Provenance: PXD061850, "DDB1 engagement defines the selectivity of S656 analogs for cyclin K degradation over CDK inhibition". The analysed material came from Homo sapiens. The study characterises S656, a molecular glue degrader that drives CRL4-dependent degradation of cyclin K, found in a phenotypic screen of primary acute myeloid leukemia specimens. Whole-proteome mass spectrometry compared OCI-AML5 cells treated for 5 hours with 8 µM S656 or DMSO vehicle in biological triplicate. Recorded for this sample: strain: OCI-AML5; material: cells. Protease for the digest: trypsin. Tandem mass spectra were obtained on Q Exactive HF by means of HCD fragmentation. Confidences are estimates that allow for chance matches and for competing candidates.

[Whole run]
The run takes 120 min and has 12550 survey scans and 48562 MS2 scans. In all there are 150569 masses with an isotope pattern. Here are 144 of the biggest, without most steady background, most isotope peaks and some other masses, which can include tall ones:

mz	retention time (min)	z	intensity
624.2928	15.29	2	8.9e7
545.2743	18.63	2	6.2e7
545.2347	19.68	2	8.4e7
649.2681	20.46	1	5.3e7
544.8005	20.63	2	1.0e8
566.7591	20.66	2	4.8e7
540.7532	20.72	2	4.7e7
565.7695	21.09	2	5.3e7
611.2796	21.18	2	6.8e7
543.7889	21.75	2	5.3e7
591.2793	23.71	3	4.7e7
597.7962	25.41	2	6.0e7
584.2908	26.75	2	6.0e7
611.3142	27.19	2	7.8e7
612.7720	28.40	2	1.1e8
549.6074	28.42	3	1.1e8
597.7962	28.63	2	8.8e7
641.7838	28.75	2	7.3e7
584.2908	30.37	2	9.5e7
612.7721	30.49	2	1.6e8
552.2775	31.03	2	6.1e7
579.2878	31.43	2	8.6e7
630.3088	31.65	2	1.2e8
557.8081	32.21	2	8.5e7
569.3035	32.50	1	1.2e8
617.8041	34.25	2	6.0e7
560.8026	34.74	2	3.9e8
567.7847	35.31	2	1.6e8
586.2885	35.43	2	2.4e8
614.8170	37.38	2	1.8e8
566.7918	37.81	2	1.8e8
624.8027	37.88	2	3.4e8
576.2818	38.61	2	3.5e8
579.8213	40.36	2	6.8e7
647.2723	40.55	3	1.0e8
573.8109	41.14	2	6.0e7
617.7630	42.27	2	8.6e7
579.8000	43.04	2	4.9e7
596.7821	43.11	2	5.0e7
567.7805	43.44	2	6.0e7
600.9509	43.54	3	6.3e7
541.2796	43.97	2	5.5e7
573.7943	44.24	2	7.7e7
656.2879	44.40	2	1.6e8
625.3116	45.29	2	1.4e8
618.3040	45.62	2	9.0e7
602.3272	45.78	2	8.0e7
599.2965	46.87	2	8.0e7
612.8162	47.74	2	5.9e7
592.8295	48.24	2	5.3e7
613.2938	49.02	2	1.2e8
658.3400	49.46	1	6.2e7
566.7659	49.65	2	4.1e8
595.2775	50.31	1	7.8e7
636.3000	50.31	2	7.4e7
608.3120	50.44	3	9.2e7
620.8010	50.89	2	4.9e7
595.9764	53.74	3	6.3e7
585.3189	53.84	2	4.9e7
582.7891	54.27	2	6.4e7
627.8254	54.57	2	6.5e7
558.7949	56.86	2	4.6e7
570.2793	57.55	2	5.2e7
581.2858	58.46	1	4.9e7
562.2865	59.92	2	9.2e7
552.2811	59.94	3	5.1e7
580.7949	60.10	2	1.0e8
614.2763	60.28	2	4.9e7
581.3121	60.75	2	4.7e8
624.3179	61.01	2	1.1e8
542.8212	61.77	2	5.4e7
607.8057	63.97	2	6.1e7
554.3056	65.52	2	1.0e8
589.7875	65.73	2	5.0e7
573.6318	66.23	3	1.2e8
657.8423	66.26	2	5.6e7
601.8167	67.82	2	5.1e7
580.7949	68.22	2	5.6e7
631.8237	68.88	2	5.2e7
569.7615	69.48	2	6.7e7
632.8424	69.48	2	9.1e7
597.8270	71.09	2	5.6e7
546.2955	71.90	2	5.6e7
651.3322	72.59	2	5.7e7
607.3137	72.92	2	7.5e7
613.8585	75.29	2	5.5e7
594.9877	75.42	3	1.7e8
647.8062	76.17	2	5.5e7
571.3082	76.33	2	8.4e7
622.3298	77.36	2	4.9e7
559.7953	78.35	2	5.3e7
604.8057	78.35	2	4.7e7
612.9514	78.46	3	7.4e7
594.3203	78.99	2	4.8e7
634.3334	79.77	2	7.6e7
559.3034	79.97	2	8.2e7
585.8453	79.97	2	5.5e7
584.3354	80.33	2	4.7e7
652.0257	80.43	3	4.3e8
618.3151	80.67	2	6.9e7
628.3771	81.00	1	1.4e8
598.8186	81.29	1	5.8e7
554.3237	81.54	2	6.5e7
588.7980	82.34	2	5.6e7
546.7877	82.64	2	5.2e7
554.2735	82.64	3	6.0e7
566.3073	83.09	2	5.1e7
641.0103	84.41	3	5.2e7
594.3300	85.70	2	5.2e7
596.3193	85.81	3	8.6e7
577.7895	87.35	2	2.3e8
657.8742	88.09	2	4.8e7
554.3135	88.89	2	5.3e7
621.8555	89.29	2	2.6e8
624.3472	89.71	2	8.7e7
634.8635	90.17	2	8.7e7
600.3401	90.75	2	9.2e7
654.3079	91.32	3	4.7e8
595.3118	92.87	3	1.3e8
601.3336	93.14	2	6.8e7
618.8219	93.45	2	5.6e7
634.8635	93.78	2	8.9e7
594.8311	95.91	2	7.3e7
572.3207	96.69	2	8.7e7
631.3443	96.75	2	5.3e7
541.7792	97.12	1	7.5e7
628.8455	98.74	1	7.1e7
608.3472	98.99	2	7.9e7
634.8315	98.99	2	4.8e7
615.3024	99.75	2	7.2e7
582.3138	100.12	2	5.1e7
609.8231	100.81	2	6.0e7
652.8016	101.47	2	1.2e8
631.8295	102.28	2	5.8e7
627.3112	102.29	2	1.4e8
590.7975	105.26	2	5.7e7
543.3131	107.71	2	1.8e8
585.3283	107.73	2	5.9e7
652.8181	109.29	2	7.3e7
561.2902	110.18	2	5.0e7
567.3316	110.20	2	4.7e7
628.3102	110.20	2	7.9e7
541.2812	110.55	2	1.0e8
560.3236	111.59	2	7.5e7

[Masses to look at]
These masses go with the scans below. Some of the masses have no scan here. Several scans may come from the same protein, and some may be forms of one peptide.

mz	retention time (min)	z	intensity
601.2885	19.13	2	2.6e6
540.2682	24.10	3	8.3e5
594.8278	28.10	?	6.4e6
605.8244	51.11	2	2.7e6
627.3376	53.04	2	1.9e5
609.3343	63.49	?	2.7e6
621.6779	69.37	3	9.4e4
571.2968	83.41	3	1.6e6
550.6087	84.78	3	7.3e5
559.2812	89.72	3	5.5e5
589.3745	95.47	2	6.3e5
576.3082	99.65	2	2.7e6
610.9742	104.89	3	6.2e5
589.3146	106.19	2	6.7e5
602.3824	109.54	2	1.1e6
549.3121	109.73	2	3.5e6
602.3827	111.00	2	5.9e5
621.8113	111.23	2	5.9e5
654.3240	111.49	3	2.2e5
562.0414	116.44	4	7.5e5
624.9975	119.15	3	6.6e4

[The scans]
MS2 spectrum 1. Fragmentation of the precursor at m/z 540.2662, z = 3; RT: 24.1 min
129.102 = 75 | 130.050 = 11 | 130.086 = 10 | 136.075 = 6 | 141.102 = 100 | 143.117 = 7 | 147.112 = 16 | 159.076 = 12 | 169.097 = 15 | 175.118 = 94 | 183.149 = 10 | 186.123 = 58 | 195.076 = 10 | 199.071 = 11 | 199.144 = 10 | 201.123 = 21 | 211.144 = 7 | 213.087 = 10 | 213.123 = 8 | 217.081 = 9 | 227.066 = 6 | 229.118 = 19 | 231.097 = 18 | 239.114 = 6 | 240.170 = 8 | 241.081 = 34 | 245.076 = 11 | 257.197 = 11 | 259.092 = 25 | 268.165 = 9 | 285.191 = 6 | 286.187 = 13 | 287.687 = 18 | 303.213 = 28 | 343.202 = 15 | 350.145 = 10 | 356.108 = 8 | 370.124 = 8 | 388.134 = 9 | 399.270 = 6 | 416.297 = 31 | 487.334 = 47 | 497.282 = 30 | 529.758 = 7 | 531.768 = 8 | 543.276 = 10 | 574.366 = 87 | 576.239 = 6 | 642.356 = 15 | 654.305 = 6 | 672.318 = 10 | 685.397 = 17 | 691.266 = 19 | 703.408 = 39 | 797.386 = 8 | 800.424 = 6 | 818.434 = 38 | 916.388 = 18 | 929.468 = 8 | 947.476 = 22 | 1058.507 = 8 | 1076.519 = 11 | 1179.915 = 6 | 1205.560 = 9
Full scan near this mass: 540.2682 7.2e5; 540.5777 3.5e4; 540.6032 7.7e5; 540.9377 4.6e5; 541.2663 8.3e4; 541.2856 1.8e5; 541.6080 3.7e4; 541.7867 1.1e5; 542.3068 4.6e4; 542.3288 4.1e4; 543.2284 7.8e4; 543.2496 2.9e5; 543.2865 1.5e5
Peak labels:
175.118 y1
303.213 y2
416.297 y3
487.334 y4
574.366 y5
287.687 y5^2
703.408 y6
818.434 y7
947.476 y8
1076.519 y9
1205.560 y10
186.123 b1
285.191 b2
543.276 b4
672.318 b5
916.388 b7
286.187 y2-NH3
399.270 y3-NH3
685.397 y6-H2O
343.202 y6-H2O^2
800.424 y7-H2O
929.468 y8-H2O
1058.507 y9-H2O
529.758 y9-H2O^2
268.165 b2-NH3
654.305 b5-H2O
257.197 a2
159.076 internal SA
199.071 internal ES-H2O
201.123 internal VE-CO
217.081 internal ES
227.066 internal ED-H2O
229.118 internal VE
231.097 internal EE-CO
241.081 internal EE-H2O
245.076 internal ED
259.092 internal EE
370.124 internal EEE-H2O
388.134 internal EEE
Proposed peptide: (+57.02)-KVEEEEDESALKR - probable
From: DNA replication licensing factor MCM6 (MCM6, Q14566)

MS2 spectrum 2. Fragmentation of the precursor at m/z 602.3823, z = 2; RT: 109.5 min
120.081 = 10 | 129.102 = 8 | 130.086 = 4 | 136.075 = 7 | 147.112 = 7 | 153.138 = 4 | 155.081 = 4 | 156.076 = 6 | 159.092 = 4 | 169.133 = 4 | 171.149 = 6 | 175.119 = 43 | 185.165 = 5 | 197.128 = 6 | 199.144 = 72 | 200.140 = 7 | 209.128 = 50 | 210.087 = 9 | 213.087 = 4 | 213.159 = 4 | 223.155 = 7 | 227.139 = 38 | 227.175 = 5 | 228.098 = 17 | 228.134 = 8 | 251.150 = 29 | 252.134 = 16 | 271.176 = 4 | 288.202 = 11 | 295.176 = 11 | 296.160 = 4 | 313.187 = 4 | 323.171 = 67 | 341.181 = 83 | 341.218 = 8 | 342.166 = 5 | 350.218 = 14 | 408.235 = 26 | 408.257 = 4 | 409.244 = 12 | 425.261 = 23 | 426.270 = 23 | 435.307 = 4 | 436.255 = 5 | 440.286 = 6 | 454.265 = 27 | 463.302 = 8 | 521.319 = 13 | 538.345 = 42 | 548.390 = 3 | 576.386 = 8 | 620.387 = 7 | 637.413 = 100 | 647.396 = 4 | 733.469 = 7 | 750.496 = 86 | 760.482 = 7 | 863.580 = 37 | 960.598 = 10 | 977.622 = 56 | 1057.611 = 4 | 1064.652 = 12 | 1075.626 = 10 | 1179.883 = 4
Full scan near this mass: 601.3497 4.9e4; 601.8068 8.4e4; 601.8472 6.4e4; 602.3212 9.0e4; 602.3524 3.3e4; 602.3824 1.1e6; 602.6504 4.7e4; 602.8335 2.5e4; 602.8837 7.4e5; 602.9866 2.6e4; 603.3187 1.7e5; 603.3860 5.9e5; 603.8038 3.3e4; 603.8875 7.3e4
Peak labels:
175.119 y1
288.202 y2
425.261 y3
538.345 y4
637.413 y5
750.496 y6
863.580 y7
977.622 y8
1064.652 y9
227.139 b2
341.181 b3
454.265 b4
271.176 y2-NH3
408.235 y3-NH3
521.319 y4-NH3
620.387 y5-NH3
733.469 y6-NH3
960.598 y8-NH3
209.128 b2-H2O
323.171 b3-H2O
436.255 b4-H2O
199.144 a2
313.187 a3
426.270 a4
185.165 internal IV-CO
200.140 internal NL-CO
213.159 internal IV
223.155 internal LH-CO
227.175 internal LI
228.134 internal NL
251.150 internal LH
341.218 internal NLI
350.218 internal VLH
440.286 internal NLIV
463.302 internal IVLH
Proposed peptide: (+26.02)-ISNLIVLHLR - probable
From: DNA replication licensing factor MCM6 (MCM6, Q14566)

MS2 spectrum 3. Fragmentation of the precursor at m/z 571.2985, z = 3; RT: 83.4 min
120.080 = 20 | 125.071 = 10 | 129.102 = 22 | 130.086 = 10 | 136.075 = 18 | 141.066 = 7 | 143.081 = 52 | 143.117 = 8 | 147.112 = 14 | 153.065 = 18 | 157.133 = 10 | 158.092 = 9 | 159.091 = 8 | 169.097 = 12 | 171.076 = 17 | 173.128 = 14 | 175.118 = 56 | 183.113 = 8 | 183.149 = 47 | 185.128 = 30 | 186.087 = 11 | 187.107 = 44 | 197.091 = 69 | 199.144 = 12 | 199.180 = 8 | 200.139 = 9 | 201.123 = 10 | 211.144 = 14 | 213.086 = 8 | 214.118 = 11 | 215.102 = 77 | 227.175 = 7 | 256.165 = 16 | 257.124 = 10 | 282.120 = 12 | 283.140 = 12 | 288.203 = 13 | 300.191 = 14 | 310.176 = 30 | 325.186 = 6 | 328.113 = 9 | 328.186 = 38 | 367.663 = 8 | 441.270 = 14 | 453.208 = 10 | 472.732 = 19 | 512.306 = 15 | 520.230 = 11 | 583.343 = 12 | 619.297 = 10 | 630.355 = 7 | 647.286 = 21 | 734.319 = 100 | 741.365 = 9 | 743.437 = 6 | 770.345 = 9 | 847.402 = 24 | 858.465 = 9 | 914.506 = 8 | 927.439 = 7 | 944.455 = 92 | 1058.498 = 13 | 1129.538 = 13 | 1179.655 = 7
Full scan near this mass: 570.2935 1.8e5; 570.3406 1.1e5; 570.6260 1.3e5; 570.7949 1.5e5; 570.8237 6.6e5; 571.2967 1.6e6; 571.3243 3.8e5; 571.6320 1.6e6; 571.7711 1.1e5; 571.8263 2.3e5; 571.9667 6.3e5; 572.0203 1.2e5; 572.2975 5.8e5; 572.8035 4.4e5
Peak labels:
175.118 y1
453.208 y3
647.286 y5
734.319 y6
367.663 y6^2
847.402 y7
944.455 y8
472.732 y8^2
1058.498 y9
1129.538 y10
215.102 b2
328.186 b3
441.270 b4
512.306 b5
583.343 b6
158.092 y1-NH3
197.091 b2-H2O
310.176 b3-H2O
187.107 a2
300.191 a3
143.081 internal AA
157.133 internal LA-CO
173.128 internal SI-CO
183.113 internal SI-H2O
183.149 internal PI-CO
185.128 internal LA
186.087 internal AN
199.180 internal IL-CO
201.123 internal SI
211.144 internal PI
214.118 internal AAA
227.175 internal IL
256.165 internal LAA
257.124 internal AAN
282.120 internal SGH
283.140 internal ANP
325.186 internal NPI
136.075 imm. Y
Proposed peptide: (+26.02)-TSILAAANPISGHYDR - probable
From: DNA replication licensing factor MCM6 (MCM6, Q14566)

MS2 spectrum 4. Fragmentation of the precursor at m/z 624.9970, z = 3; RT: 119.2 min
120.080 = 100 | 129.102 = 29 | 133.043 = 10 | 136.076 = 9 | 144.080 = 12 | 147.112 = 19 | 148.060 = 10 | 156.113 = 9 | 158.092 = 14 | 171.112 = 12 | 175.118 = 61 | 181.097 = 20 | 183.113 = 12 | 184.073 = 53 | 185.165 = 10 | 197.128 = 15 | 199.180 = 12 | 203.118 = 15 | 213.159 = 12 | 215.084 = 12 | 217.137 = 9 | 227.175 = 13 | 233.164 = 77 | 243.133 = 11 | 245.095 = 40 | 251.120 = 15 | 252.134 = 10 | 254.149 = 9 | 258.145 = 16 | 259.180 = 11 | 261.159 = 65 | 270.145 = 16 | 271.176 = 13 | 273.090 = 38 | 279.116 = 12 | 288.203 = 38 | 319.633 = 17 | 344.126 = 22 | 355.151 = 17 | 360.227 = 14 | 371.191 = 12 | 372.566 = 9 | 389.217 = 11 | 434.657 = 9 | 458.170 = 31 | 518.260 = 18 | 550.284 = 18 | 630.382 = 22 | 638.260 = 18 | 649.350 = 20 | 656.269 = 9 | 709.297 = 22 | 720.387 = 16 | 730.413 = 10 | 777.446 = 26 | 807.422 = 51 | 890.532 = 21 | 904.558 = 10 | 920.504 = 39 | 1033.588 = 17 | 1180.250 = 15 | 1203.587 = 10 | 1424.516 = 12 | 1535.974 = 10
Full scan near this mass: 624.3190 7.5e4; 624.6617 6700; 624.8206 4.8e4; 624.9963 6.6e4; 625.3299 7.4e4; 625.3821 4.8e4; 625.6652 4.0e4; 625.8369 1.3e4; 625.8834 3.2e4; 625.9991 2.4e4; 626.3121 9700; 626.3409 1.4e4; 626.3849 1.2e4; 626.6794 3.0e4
Peak labels:
175.118 y1
288.203 y2
550.284 y4
649.350 y5
720.387 y6
807.422 y7
920.504 y8
1033.588 y9
273.090 b2
344.126 b3
458.170 b4
656.269 b6
158.092 y1-NH3
271.176 y2-NH3
638.260 b6-H2O
709.297 b7-H2O
245.095 a2
252.134 internal PTA-H2O
258.145 internal SAV
270.145 internal PTA
Proposed peptide: (+26.02)-DMANPTALLLSAVMMLR - probable
From: Isocitrate dehydrogenase [NAD] subunit alpha, mitochondrial (IDH3A, P50213)

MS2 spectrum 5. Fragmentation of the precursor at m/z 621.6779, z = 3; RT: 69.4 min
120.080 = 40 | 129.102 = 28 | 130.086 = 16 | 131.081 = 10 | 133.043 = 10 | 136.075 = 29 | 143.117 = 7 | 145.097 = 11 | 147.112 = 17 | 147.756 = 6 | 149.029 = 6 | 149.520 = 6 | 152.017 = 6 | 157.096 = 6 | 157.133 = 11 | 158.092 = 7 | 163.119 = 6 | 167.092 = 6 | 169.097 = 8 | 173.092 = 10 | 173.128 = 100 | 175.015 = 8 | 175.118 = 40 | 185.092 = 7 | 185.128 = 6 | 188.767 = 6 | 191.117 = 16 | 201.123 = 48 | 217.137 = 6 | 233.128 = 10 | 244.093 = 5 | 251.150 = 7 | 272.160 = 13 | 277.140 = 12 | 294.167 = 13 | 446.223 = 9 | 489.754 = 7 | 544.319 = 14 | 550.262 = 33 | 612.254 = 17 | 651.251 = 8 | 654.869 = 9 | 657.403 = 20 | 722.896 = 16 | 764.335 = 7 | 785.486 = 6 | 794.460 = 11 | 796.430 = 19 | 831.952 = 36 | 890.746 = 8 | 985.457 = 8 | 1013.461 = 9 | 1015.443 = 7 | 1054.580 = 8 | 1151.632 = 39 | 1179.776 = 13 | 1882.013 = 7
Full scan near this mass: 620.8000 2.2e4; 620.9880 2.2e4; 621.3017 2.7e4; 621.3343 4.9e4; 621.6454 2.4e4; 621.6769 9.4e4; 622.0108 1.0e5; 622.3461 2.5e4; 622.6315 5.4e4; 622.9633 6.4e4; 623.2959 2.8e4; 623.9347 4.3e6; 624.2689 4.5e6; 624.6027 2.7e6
Peak labels:
175.118 y1
544.319 y4
657.403 y5
794.460 y6
1054.580 y8
1151.632 y9
722.896 y11^2
796.430 y12^2
831.952 y13^2
201.123 b2
272.160 b3
158.092 y1-NH3
173.128 a2
157.133 internal LA-CO
185.128 internal LA
251.150 internal HL
294.167 internal HR
120.080 imm. F
136.075 imm. Y
Proposed peptide: SLAFHRPPYHLLQQR - secure
From: Enhancer of mRNA-decapping protein 4 (EDC4, Q6P2E9)

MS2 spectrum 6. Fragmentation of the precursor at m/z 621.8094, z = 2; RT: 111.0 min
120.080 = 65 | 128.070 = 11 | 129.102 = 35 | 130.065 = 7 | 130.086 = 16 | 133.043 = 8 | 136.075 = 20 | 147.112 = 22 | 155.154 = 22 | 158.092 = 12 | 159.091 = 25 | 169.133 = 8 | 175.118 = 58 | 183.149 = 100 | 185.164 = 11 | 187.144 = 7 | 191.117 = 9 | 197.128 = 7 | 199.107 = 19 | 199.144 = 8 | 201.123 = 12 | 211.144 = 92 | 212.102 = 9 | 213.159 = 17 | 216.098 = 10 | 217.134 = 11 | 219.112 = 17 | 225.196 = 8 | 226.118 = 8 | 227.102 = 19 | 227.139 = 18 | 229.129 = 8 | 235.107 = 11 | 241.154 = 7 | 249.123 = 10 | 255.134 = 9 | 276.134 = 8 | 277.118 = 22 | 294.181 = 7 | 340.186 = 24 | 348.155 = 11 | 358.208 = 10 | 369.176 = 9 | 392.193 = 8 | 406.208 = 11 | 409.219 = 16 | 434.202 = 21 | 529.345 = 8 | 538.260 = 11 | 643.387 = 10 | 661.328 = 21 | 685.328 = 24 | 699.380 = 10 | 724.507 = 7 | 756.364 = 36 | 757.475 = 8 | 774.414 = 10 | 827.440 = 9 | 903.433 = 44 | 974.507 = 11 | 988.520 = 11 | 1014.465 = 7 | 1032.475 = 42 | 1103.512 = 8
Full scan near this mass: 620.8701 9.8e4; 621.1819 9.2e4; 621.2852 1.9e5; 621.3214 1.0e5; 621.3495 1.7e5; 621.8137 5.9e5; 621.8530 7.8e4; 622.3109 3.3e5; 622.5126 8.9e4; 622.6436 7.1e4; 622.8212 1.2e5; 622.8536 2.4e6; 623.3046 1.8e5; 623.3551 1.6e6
Peak labels:
175.118 y1
409.219 y3
538.260 y4
685.328 y5
756.364 y6
903.433 y7
1032.475 y8
1103.512 y9
211.144 b2
340.186 b3
158.092 y1-NH3
229.129 y2-NH3
392.193 y3-NH3
1014.465 y8-H2O
183.149 a2
191.117 internal FA-CO
219.112 internal FA
235.107 internal YA
249.123 internal EF-CO
277.118 internal EF
348.155 internal AEF
120.080 imm. F
136.075 imm. Y
Proposed peptide: (+26.02)-IAEFAFEYAR - probable
From: Isocitrate dehydrogenase [NAD] subunit alpha, mitochondrial (IDH3A, P50213)

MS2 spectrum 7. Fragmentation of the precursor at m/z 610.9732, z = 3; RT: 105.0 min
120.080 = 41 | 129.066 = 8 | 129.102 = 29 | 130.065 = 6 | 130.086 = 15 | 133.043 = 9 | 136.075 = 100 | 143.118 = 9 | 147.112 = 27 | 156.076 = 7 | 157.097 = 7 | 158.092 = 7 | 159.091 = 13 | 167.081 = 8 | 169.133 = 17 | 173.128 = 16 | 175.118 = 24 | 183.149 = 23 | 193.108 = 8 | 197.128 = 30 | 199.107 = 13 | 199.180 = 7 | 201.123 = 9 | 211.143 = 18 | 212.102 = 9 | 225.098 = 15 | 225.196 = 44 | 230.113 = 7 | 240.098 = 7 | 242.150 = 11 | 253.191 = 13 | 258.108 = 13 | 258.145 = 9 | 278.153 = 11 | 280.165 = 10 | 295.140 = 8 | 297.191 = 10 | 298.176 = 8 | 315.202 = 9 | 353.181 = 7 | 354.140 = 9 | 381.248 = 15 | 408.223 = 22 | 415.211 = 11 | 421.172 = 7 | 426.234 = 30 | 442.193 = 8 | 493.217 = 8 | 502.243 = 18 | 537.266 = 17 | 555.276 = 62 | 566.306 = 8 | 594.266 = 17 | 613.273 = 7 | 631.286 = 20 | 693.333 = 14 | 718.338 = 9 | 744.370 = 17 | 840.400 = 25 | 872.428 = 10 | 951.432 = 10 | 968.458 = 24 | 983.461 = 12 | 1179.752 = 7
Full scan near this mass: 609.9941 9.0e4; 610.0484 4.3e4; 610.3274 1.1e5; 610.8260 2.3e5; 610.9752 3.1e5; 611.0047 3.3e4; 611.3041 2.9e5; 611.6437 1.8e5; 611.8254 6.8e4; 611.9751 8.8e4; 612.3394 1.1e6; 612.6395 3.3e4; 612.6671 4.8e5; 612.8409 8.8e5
Peak labels:
147.112 y1
278.153 y2
415.211 y3
502.243 y4
631.286 y5
744.370 y6
872.428 y7
197.128 b2
298.176 b3
426.234 b4
555.276 b5
718.338 b6
129.102 y1-H2O
130.086 y1-NH3
613.273 y5-H2O
983.461 y8-NH3
280.165 b3-H2O
408.223 b4-H2O
537.266 b5-H2O
169.133 a2
212.102 internal TQ-H2O
225.098 internal SH
230.113 internal TQ
240.098 internal QE-H2O
242.150 internal LQ
258.108 internal QE
354.140 internal ESH
421.172 internal QEY
136.075 imm. Y
Proposed peptide: (+26.02)-LGTQEYLQQLESHMK - probable
From: Enhancer of mRNA-decapping protein 4 (EDC4, Q6P2E9)

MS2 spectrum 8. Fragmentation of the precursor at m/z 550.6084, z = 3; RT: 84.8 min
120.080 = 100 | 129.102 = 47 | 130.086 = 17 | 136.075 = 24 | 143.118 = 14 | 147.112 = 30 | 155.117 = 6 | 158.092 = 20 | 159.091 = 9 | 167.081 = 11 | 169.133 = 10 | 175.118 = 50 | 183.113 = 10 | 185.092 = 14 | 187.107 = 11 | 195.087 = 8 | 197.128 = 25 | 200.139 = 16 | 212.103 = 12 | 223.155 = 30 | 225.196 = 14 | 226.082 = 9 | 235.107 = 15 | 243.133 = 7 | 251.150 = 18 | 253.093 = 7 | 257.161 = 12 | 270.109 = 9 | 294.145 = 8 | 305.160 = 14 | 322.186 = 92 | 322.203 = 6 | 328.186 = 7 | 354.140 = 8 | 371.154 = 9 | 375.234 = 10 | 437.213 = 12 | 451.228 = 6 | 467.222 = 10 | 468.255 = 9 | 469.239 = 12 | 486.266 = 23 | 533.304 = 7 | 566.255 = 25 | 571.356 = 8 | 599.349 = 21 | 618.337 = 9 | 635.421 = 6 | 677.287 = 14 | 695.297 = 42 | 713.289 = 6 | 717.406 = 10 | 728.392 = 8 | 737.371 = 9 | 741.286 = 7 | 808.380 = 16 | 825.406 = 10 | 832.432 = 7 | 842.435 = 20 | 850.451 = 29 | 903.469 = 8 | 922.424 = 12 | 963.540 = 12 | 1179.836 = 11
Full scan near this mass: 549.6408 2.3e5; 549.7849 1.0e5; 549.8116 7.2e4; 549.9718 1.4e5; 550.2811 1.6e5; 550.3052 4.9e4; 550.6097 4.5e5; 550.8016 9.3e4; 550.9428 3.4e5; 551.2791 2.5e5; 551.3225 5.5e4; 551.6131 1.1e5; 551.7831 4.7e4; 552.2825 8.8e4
Peak labels:
175.118 y1
322.186 y2
437.213 y3
566.255 y4
695.297 y5
808.380 y6
922.424 y7
200.139 b2
257.161 b3
486.266 b5
599.349 b6
728.392 b7
842.435 b8
158.092 y1-NH3
305.160 y2-NH3
677.287 y5-H2O
183.113 b2-NH3
120.080 b3-H2O^2
468.255 b5-H2O
469.239 b5-NH3
825.406 b8-NH3
571.356 a6
243.133 internal IE
Proposed peptide: KAGTQIENIEEDFR - secure
From: Alpha-actinin-1 (ACTN1, P12814) (or a close relative)

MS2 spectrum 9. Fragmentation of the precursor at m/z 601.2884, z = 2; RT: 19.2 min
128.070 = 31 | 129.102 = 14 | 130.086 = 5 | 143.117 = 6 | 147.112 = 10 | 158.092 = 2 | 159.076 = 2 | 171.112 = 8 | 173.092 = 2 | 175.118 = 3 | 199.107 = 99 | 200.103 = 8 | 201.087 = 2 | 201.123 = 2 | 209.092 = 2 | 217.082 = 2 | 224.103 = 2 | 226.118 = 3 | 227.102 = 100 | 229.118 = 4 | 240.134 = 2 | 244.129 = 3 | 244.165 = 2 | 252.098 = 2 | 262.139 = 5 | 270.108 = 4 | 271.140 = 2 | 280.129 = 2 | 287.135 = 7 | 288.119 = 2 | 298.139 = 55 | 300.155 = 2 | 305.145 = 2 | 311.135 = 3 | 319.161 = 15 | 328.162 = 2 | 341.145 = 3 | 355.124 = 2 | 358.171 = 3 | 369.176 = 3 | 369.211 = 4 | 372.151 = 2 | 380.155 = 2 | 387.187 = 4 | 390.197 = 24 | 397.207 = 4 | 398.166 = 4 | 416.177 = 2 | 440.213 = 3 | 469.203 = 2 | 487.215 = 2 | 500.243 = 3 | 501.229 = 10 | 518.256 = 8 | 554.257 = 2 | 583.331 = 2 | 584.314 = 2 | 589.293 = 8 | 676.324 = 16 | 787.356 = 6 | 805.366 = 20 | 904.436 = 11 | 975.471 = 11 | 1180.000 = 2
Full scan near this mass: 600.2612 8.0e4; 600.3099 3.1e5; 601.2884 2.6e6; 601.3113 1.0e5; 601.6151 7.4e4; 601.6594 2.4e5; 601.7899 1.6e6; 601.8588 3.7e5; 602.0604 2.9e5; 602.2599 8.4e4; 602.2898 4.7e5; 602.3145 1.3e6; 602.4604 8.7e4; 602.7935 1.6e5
Peak labels:
147.112 y1
262.139 y2
319.161 y3
390.197 y4
518.256 y5
589.293 y6
676.324 y7
805.366 y8
904.436 y9
975.471 y10
227.102 b2
298.139 b3
397.207 b4
129.102 y1-H2O
130.086 y1-NH3
244.129 y2-H2O
500.243 y5-H2O
501.229 y5-NH3
787.356 y8-H2O
209.092 b2-H2O
280.129 b3-H2O
199.107 a2
369.211 a4
143.117 internal AV-CO
159.076 internal SA
171.112 internal AV
173.092 internal EA-CO
200.103 internal AQ
201.087 internal EA
201.123 internal VE-CO
217.082 internal ES
229.118 internal VE
270.108 internal ESA-H2O
271.140 internal AQA
287.135 internal SAQ
288.119 internal ESA
300.155 internal EAV
328.162 internal AQAG
358.171 internal SAQA
372.151 internal QAGD
387.187 internal AVES
416.177 internal ESAQ
Proposed peptide: (+26.02)-AEAVESAQAGDK - probable
From: DNA replication licensing factor MCM6 (MCM6, Q14566)

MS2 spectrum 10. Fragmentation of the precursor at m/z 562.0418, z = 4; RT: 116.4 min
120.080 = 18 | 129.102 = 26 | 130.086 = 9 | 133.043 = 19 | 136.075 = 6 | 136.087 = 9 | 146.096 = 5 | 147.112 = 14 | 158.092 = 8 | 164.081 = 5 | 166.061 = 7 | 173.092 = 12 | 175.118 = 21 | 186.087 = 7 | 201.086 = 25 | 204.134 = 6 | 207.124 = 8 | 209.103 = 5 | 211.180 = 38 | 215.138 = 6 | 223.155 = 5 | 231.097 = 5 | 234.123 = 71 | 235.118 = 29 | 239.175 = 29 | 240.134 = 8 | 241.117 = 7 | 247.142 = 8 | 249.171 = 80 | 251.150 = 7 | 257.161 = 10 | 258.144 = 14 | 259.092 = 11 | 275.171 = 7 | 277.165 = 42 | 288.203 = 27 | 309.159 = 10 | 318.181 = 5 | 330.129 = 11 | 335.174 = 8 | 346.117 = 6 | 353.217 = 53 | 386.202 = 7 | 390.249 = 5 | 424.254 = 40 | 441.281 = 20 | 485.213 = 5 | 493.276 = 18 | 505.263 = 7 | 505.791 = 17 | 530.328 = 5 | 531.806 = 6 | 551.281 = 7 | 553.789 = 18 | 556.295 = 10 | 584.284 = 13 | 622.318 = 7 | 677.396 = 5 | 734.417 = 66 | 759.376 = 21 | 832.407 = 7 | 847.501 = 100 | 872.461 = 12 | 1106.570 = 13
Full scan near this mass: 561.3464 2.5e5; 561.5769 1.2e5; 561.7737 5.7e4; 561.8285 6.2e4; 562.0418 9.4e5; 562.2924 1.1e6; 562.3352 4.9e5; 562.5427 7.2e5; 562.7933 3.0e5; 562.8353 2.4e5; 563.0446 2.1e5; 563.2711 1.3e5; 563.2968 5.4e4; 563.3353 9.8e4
Peak labels:
147.112 y1
275.171 y2
551.281 y4
622.318 y5
759.376 y6
872.461 y7
505.263 y8^2
1106.570 y9
553.789 y9^2
239.175 b2
353.217 b3
424.254 b4
584.284 b5
129.102 y1-H2O
130.086 y1-NH3
257.161 y2-H2O
258.144 y2-NH3
386.202 y3-H2O
211.180 a2
330.129 internal AEE
346.117 internal NAC(+57.02)
485.213 internal HAFE
556.295 internal PHIHA
120.080 imm. F
133.043 imm. C(cam)
Proposed peptide: (+26.02)-LVNAC(+57.02)LAEELPHIHAFEQK - probable
From: BolA-like protein 2 (BOLA2, Q9H3K6)

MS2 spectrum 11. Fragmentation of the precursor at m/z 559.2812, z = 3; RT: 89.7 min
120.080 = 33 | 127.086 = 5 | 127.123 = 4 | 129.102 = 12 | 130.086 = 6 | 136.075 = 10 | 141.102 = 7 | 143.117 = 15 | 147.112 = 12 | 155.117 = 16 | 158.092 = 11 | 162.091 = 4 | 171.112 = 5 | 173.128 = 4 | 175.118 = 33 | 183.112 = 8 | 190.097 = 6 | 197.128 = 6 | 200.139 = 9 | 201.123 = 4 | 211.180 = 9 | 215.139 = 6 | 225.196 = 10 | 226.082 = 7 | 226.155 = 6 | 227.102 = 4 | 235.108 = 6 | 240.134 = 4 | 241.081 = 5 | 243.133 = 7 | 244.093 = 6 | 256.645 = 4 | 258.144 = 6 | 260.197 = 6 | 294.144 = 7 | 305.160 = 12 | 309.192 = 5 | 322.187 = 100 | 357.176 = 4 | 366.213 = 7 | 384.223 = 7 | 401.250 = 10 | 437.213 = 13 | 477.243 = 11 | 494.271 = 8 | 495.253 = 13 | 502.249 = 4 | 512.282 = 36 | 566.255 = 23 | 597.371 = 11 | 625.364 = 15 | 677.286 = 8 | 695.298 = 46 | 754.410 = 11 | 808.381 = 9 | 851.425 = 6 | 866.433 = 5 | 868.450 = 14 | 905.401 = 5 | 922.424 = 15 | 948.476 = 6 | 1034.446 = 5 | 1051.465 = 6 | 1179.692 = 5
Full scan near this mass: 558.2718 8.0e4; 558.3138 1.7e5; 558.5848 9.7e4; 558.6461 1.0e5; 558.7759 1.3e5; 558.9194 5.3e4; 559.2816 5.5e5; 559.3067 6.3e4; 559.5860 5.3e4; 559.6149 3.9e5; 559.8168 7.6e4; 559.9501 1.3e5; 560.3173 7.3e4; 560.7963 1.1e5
Relative to scan 8, this peptide measures about 26.02 Da heavier. Recurring here: scan 8's y1, y2, y3, y4, y5, y6 and y7. Moved by the same mass: scan 8's b2 to 226.155, b5 to 512.282, b6 to 625.364, b7 to 754.410, b8 to 868.450.
Peak labels:
175.118 y1
322.187 y2
437.213 y3
566.255 y4
695.298 y5
808.381 y6
922.424 y7
1051.465 y8
155.117 b1
226.155 b2
384.223 b4
512.282 b5
256.645 b5^2
625.364 b6
754.410 b7
868.450 b8
158.092 y1-NH3
305.160 y2-NH3
677.286 y5-H2O
905.401 y7-NH3
1034.446 y8-NH3
366.213 b4-H2O
494.271 b5-H2O
495.253 b5-NH3
851.425 b8-NH3
127.123 a1
597.371 a6
215.139 internal IE-CO
226.082 internal EN-H2O
243.133 internal IE
244.093 internal EN
357.176 internal IEN
120.080 imm. F
Proposed peptide: (+26.02)-KAGTQIENIEEDFR - probable
From: Alpha-actinin-1 (ACTN1, P12814) (or a close relative)

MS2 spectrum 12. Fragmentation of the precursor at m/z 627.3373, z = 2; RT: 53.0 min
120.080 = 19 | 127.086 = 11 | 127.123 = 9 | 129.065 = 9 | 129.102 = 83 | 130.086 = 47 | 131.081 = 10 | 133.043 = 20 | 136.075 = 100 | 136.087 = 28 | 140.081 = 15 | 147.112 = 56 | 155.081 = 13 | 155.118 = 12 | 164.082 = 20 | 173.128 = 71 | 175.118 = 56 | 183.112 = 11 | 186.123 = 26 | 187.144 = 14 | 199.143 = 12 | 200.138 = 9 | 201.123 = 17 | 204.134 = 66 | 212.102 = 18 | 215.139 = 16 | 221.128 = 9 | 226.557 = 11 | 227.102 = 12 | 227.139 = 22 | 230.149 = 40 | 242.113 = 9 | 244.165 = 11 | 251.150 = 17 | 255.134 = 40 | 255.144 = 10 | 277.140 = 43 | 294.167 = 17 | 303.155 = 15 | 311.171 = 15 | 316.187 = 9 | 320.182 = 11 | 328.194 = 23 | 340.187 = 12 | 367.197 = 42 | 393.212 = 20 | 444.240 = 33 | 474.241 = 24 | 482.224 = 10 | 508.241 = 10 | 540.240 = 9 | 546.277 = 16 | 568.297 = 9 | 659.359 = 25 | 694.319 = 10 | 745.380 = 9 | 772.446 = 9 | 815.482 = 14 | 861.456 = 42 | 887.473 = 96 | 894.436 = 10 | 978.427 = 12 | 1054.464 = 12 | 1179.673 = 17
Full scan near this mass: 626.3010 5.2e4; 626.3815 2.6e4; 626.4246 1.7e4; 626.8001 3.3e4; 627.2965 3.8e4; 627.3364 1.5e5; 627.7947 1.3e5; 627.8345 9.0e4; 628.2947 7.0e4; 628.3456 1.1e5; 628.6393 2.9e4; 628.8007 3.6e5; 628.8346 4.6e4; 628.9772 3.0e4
Peak labels:
147.112 y1
204.134 y2
367.197 y3
482.224 y4
164.082 b1
320.182 b2
546.277 b4
659.359 b5
772.446 b6
887.473 b7
444.240 b7^2
129.102 y1-H2O
130.086 y1-NH3
186.123 y2-H2O
303.155 b2-NH3
136.087 a1
340.187 internal PEL
568.297 internal PELID
136.075 imm. Y
Proposed peptide: (+26.02)-HRPELIDYGK - probable
From: Alpha-actinin-1 (ACTN1, P12814)

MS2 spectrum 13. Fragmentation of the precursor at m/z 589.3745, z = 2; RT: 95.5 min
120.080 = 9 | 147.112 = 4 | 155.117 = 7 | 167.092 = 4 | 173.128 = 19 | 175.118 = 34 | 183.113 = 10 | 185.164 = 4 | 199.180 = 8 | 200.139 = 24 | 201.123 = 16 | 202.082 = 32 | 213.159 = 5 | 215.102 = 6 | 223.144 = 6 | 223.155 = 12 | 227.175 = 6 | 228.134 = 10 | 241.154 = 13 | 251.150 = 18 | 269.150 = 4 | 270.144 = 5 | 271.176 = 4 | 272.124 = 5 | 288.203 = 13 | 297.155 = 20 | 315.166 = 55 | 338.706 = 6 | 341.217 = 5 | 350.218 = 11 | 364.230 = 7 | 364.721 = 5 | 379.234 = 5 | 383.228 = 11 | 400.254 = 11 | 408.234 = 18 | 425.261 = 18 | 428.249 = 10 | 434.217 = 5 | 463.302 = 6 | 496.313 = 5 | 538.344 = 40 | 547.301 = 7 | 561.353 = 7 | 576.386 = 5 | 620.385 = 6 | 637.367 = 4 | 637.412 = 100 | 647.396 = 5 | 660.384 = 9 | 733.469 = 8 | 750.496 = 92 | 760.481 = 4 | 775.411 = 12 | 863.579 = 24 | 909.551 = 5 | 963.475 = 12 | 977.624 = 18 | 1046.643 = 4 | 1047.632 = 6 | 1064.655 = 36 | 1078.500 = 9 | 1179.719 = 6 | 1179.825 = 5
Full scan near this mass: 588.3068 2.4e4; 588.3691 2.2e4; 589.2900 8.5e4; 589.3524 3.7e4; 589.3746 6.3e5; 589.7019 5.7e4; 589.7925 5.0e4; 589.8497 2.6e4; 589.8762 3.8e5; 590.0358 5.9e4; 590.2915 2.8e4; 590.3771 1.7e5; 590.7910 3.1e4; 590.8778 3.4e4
Compared with scan 2, this peptide measures about 26.02 Da lighter. Recurring here: that scan's y2, y3, y4, y5, y6, y7, y8 and y9. Moved by the same mass: that scan's b2 to 201.123, b3 to 315.166, b4 to 428.249.
Peak labels:
175.118 y1
288.203 y2
425.261 y3
538.344 y4
637.412 y5
750.496 y6
863.579 y7
977.624 y8
1064.655 y9
201.123 b2
315.166 b3
428.249 b4
271.176 y2-NH3
408.234 y3-NH3
620.385 y5-NH3
733.469 y6-NH3
1046.643 y9-H2O
1047.632 y9-NH3
183.113 b2-H2O
297.155 b3-H2O
173.128 a2
400.254 a4
185.164 internal IV-CO
199.180 internal LI-CO
200.139 internal NL-CO
202.082 internal SN
213.159 internal IV
223.155 internal LH-CO
227.175 internal LI
228.134 internal NL
251.150 internal LH
341.217 internal NLI
350.218 internal VLH
463.302 internal IVLH
Proposed peptide: ISNLIVLHLR - secure
From: DNA replication licensing factor MCM6 (MCM6, Q14566)
Looks chimeric with: VDGMDILC(+57.02)VR, 2+, precursor 589.29. Ions: b2 215.102, b3 272.124, y3 434.217, y4 547.301, y5 660.384, y6 775.411, y8 963.475, y9 1078.500

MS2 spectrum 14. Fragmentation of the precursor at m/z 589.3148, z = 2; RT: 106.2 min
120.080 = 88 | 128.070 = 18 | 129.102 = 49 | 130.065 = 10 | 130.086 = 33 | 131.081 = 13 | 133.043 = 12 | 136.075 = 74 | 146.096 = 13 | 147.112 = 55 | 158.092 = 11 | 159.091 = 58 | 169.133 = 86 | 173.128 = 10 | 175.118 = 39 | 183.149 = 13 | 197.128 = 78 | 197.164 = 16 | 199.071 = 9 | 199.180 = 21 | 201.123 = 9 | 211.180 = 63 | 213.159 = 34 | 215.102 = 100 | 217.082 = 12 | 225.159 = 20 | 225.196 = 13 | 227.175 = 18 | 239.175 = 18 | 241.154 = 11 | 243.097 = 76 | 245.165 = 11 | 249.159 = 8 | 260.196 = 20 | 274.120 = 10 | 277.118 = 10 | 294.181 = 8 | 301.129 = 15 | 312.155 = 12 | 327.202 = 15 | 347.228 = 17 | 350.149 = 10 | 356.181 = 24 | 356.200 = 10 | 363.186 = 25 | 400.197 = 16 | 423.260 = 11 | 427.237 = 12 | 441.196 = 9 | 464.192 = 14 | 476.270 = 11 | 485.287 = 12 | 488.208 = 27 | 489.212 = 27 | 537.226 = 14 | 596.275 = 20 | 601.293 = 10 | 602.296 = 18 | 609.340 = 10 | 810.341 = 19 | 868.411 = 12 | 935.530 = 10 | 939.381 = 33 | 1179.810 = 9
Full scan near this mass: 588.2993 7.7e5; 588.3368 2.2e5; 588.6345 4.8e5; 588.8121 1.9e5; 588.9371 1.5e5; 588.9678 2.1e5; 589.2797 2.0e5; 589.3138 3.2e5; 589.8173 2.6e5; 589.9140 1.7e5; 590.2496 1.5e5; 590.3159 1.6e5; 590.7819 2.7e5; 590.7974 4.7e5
Peak labels:
147.112 y1
260.196 y2
423.260 y3
609.340 y4
935.530 y7
243.097 b2
356.181 b3
129.102 y1-H2O
130.086 y1-NH3
215.102 a2
327.202 internal LVN
400.197 internal VNW
464.192 internal NWY
136.075 imm. Y
159.091 imm. W
Proposed peptide: (+26.02)-SELVNWYLK - favoured
From: DNA replication licensing factor MCM6 (MCM6, Q14566), if the peptide is right

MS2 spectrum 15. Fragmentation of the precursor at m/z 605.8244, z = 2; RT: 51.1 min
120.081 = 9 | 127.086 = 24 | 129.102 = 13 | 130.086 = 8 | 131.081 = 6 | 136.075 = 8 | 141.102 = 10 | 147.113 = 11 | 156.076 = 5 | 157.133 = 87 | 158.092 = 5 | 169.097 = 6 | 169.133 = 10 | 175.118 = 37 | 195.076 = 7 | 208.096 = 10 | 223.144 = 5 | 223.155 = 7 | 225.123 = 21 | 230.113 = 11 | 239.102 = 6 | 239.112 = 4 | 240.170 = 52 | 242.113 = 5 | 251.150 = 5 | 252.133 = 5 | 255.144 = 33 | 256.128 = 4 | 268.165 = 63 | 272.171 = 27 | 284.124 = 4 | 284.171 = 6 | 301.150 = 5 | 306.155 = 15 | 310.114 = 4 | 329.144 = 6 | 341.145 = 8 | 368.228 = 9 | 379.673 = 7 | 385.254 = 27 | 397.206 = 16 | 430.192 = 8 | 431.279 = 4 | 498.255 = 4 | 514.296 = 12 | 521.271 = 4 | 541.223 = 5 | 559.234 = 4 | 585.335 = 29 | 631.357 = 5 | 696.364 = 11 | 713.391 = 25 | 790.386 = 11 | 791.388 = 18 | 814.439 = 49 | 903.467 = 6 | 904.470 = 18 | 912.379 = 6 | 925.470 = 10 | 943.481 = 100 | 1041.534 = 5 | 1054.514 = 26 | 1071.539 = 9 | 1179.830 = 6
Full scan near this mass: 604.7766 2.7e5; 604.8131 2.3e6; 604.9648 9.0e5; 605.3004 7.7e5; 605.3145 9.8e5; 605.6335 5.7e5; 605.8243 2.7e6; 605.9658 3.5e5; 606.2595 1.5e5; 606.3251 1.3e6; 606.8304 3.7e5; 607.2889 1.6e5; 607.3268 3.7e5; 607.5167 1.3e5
Peak labels:
175.118 y1
272.171 y2
385.254 y3
514.296 y4
585.335 y5
713.391 y6
814.439 y7
943.481 y8
1071.539 y9
268.165 b2
397.206 b3
498.255 b4
158.092 y1-NH3
255.144 y2-NH3
368.228 y3-NH3
696.364 y6-NH3
925.470 y8-H2O
1054.514 y9-NH3
240.170 a2
230.113 internal TQ
301.150 internal TQA
329.144 internal QAE
430.192 internal ETQA
Proposed peptide: (+26.02)-IQETQAELPR - probable
From: DNA replication licensing factor MCM6 (MCM6, Q14566)

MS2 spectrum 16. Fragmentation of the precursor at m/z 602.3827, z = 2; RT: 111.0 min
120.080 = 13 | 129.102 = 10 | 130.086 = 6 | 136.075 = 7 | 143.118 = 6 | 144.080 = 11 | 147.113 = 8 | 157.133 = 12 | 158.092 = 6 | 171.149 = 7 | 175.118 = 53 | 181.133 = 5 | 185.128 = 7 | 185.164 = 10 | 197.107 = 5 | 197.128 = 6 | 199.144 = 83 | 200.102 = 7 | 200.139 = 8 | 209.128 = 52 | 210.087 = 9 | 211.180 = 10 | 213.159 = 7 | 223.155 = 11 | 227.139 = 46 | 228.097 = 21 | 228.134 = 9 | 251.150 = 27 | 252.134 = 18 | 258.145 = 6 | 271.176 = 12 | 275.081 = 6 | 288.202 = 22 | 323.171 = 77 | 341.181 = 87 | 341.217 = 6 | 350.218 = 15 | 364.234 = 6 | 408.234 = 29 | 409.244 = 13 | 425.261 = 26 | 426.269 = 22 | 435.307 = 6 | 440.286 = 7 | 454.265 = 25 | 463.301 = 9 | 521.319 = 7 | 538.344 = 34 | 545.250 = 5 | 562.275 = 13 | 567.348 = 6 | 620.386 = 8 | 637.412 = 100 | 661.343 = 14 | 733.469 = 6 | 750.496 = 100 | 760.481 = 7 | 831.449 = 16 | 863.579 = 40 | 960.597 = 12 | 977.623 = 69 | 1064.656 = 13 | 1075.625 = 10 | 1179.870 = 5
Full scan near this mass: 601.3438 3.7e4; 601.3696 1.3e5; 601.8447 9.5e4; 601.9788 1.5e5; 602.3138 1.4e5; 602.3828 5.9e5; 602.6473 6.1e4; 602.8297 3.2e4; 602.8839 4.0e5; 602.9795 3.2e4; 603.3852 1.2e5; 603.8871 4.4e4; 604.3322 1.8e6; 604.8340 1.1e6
The same precursor as scan 2. Recurring here: scan 2's y2, y3, y4, y5, y6, y7, y8 and y9.
Peak labels:
175.118 y1
288.202 y2
425.261 y3
538.344 y4
637.412 y5
750.496 y6
863.579 y7
977.623 y8
1064.656 y9
227.139 b2
341.181 b3
454.265 b4
567.348 b5
158.092 y1-NH3
271.176 y2-NH3
408.234 y3-NH3
521.319 y4-NH3
620.386 y5-NH3
733.469 y6-NH3
960.597 y8-NH3
209.128 b2-H2O
323.171 b3-H2O
199.144 a2
426.269 a4
185.164 internal IV-CO
200.139 internal NL-CO
213.159 internal IV
223.155 internal LH-CO
228.134 internal NL
251.150 internal LH
341.217 internal NLI
350.218 internal VLH
364.234 internal LHL
440.286 internal NLIV
463.301 internal IVLH
Proposed peptide: (+26.02)-ISNLIVLHLR - probable
From: DNA replication licensing factor MCM6 (MCM6, Q14566)

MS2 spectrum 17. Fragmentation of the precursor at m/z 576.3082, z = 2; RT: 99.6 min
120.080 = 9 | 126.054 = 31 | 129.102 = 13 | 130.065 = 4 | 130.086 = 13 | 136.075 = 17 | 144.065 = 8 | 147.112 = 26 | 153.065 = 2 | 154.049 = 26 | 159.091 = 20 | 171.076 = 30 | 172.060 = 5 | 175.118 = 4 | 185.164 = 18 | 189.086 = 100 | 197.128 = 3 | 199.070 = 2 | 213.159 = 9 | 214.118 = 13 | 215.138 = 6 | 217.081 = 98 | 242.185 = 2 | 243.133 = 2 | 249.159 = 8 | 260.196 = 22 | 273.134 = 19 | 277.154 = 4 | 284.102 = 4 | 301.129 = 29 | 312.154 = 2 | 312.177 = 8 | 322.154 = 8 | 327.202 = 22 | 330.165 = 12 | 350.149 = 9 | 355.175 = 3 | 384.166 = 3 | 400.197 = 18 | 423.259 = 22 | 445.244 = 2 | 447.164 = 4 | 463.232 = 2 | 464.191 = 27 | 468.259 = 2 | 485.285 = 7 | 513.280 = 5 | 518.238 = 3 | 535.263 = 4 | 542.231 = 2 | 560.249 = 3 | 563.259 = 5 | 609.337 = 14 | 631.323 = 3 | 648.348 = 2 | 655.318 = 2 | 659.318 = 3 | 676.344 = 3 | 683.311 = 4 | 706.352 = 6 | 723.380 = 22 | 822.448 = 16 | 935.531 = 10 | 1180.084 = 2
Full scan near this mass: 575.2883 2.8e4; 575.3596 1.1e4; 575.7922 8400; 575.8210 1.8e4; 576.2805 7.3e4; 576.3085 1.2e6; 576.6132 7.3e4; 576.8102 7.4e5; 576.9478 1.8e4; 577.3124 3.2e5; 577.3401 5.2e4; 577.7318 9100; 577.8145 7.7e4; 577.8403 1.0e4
Peak labels:
147.112 y1
260.196 y2
423.259 y3
609.337 y4
723.380 y5
822.448 y6
935.531 y7
217.081 b2
330.165 b3
129.102 y1-H2O
130.086 y1-NH3
242.185 y2-H2O
706.352 y5-NH3
199.070 b2-H2O
312.154 b3-H2O
189.086 a2
185.164 internal LV-CO
213.159 internal LV
214.118 internal VN
215.138 internal EL-CO
243.133 internal EL
249.159 internal YL-CO
273.134 internal NW-CO
277.154 internal YL
301.129 internal NW
322.154 internal WY-CO
327.202 internal LVN
350.149 internal WY
400.197 internal VNW
463.232 internal WYL
464.191 internal NWY
513.280 internal LVNW
563.259 internal VNWY
136.075 imm. Y
159.091 imm. W
Proposed peptide: SELVNWYLK - secure
From: DNA replication licensing factor MCM6 (MCM6, Q14566)

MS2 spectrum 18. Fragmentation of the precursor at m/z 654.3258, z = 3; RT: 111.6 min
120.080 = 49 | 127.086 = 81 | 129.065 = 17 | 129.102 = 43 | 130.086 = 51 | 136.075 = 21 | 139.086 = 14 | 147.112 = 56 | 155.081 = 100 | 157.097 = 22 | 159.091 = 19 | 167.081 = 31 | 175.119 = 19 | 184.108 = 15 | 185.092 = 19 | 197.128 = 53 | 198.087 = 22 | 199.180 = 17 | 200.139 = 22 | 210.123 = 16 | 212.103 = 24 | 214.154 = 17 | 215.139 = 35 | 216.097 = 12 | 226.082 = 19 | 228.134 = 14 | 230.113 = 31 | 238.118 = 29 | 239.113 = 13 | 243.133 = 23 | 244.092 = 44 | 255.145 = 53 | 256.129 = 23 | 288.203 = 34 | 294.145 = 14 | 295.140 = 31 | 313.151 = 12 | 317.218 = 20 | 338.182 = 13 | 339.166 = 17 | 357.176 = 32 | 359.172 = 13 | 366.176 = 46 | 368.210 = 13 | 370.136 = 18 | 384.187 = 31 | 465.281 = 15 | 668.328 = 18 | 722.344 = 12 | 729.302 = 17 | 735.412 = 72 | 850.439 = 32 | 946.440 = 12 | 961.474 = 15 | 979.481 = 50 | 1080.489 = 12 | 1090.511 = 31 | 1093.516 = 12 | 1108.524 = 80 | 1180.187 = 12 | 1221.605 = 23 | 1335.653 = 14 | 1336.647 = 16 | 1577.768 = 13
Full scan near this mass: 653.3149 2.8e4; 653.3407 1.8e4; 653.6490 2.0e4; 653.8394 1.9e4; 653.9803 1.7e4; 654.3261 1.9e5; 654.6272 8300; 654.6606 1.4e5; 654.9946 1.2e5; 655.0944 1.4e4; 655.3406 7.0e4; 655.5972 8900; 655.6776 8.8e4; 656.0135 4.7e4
Peak labels:
147.112 y1
317.218 y3
735.412 y6
368.210 y6^2
850.439 y7
979.481 y8
1108.524 y9
1221.605 y10
1335.653 y11
668.328 y11^2
1577.768 y13
155.081 b2
256.129 b3
384.187 b4
129.102 y1-H2O
130.086 y1-NH3
961.474 y8-H2O
1090.511 y9-H2O
238.118 b3-H2O
366.176 b4-H2O
722.344 b7-H2O
1093.516 b10-H2O
127.086 a2
228.134 a3
212.103 internal TQ-H2O
215.139 internal IE-CO
216.097 internal EN-CO
226.082 internal EN-H2O
230.113 internal TQ
243.133 internal IE
244.092 internal EN
339.166 internal IEN-H2O
357.176 internal IEN
120.080 imm. F
1336.647 y11+i
Proposed peptide: (+26.02)-AGTQIENIEEDFRDGLK - probable
From: Alpha-actinin-1 (ACTN1, P12814)

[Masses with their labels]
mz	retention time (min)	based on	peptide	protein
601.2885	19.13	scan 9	(+26.02)-AEAVESAQAGDK	MCM6
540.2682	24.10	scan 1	(+57.02)-KVEEEEDESALKR	MCM6
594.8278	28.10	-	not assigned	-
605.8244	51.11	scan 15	(+26.02)-IQETQAELPR	MCM6
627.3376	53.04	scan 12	(+26.02)-HRPELIDYGK	ACTN1
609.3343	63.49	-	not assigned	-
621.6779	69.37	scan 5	SLAFHRPPYHLLQQR	EDC4
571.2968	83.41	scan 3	(+26.02)-TSILAAANPISGHYDR	MCM6
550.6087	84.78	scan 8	KAGTQIENIEEDFR	ACTN1 (or a close relative)
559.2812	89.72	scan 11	(+26.02)-KAGTQIENIEEDFR	ACTN1 (or a close relative)
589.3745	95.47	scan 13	ISNLIVLHLR	MCM6
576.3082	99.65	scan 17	SELVNWYLK	MCM6
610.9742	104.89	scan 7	(+26.02)-LGTQEYLQQLESHMK	EDC4
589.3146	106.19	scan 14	(+26.02)-SELVNWYLK (uncertain)	MCM6, if the peptide is right
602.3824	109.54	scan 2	(+26.02)-ISNLIVLHLR	MCM6
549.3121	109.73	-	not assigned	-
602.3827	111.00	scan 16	(+26.02)-ISNLIVLHLR	MCM6
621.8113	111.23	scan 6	(+26.02)-IAEFAFEYAR	IDH3A
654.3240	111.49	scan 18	(+26.02)-AGTQIENIEEDFRDGLK	ACTN1
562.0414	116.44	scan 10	(+26.02)-LVNAC(+57.02)LAEELPHIHAFEQK	BOLA2
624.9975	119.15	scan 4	(+26.02)-DMANPTALLLSAVMMLR	IDH3A

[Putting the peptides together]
- Scans 1, 2, 3, 9, 13, 15, 16 and 17: 6 peptides of DNA replication licensing factor MCM6 (MCM6, Q14566). These scans cover residues 208-217, 230-241, 497-512 and 723-754 of its 821 residues. Scan 14 may belong here too.
- Scans 4 and 6: 2 peptides of Isocitrate dehydrogenase [NAD] subunit alpha, mitochondrial (IDH3A, P50213). These scans cover residues 179-188 and 300-316 of its 366 residues.
- Scans 5 and 7: 2 peptides of Enhancer of mRNA-decapping protein 4 (EDC4, Q6P2E9). These scans cover residues 855-869 and 1143-1157 of its 1401 residues.
- Scans 8, 11, 12 and 18: 3 peptides of Alpha-actinin-1 (ACTN1, P12814). These scans cover residues 47-64 and 186-195 of its 892 residues. 1 of the peptides could also come from a close relative.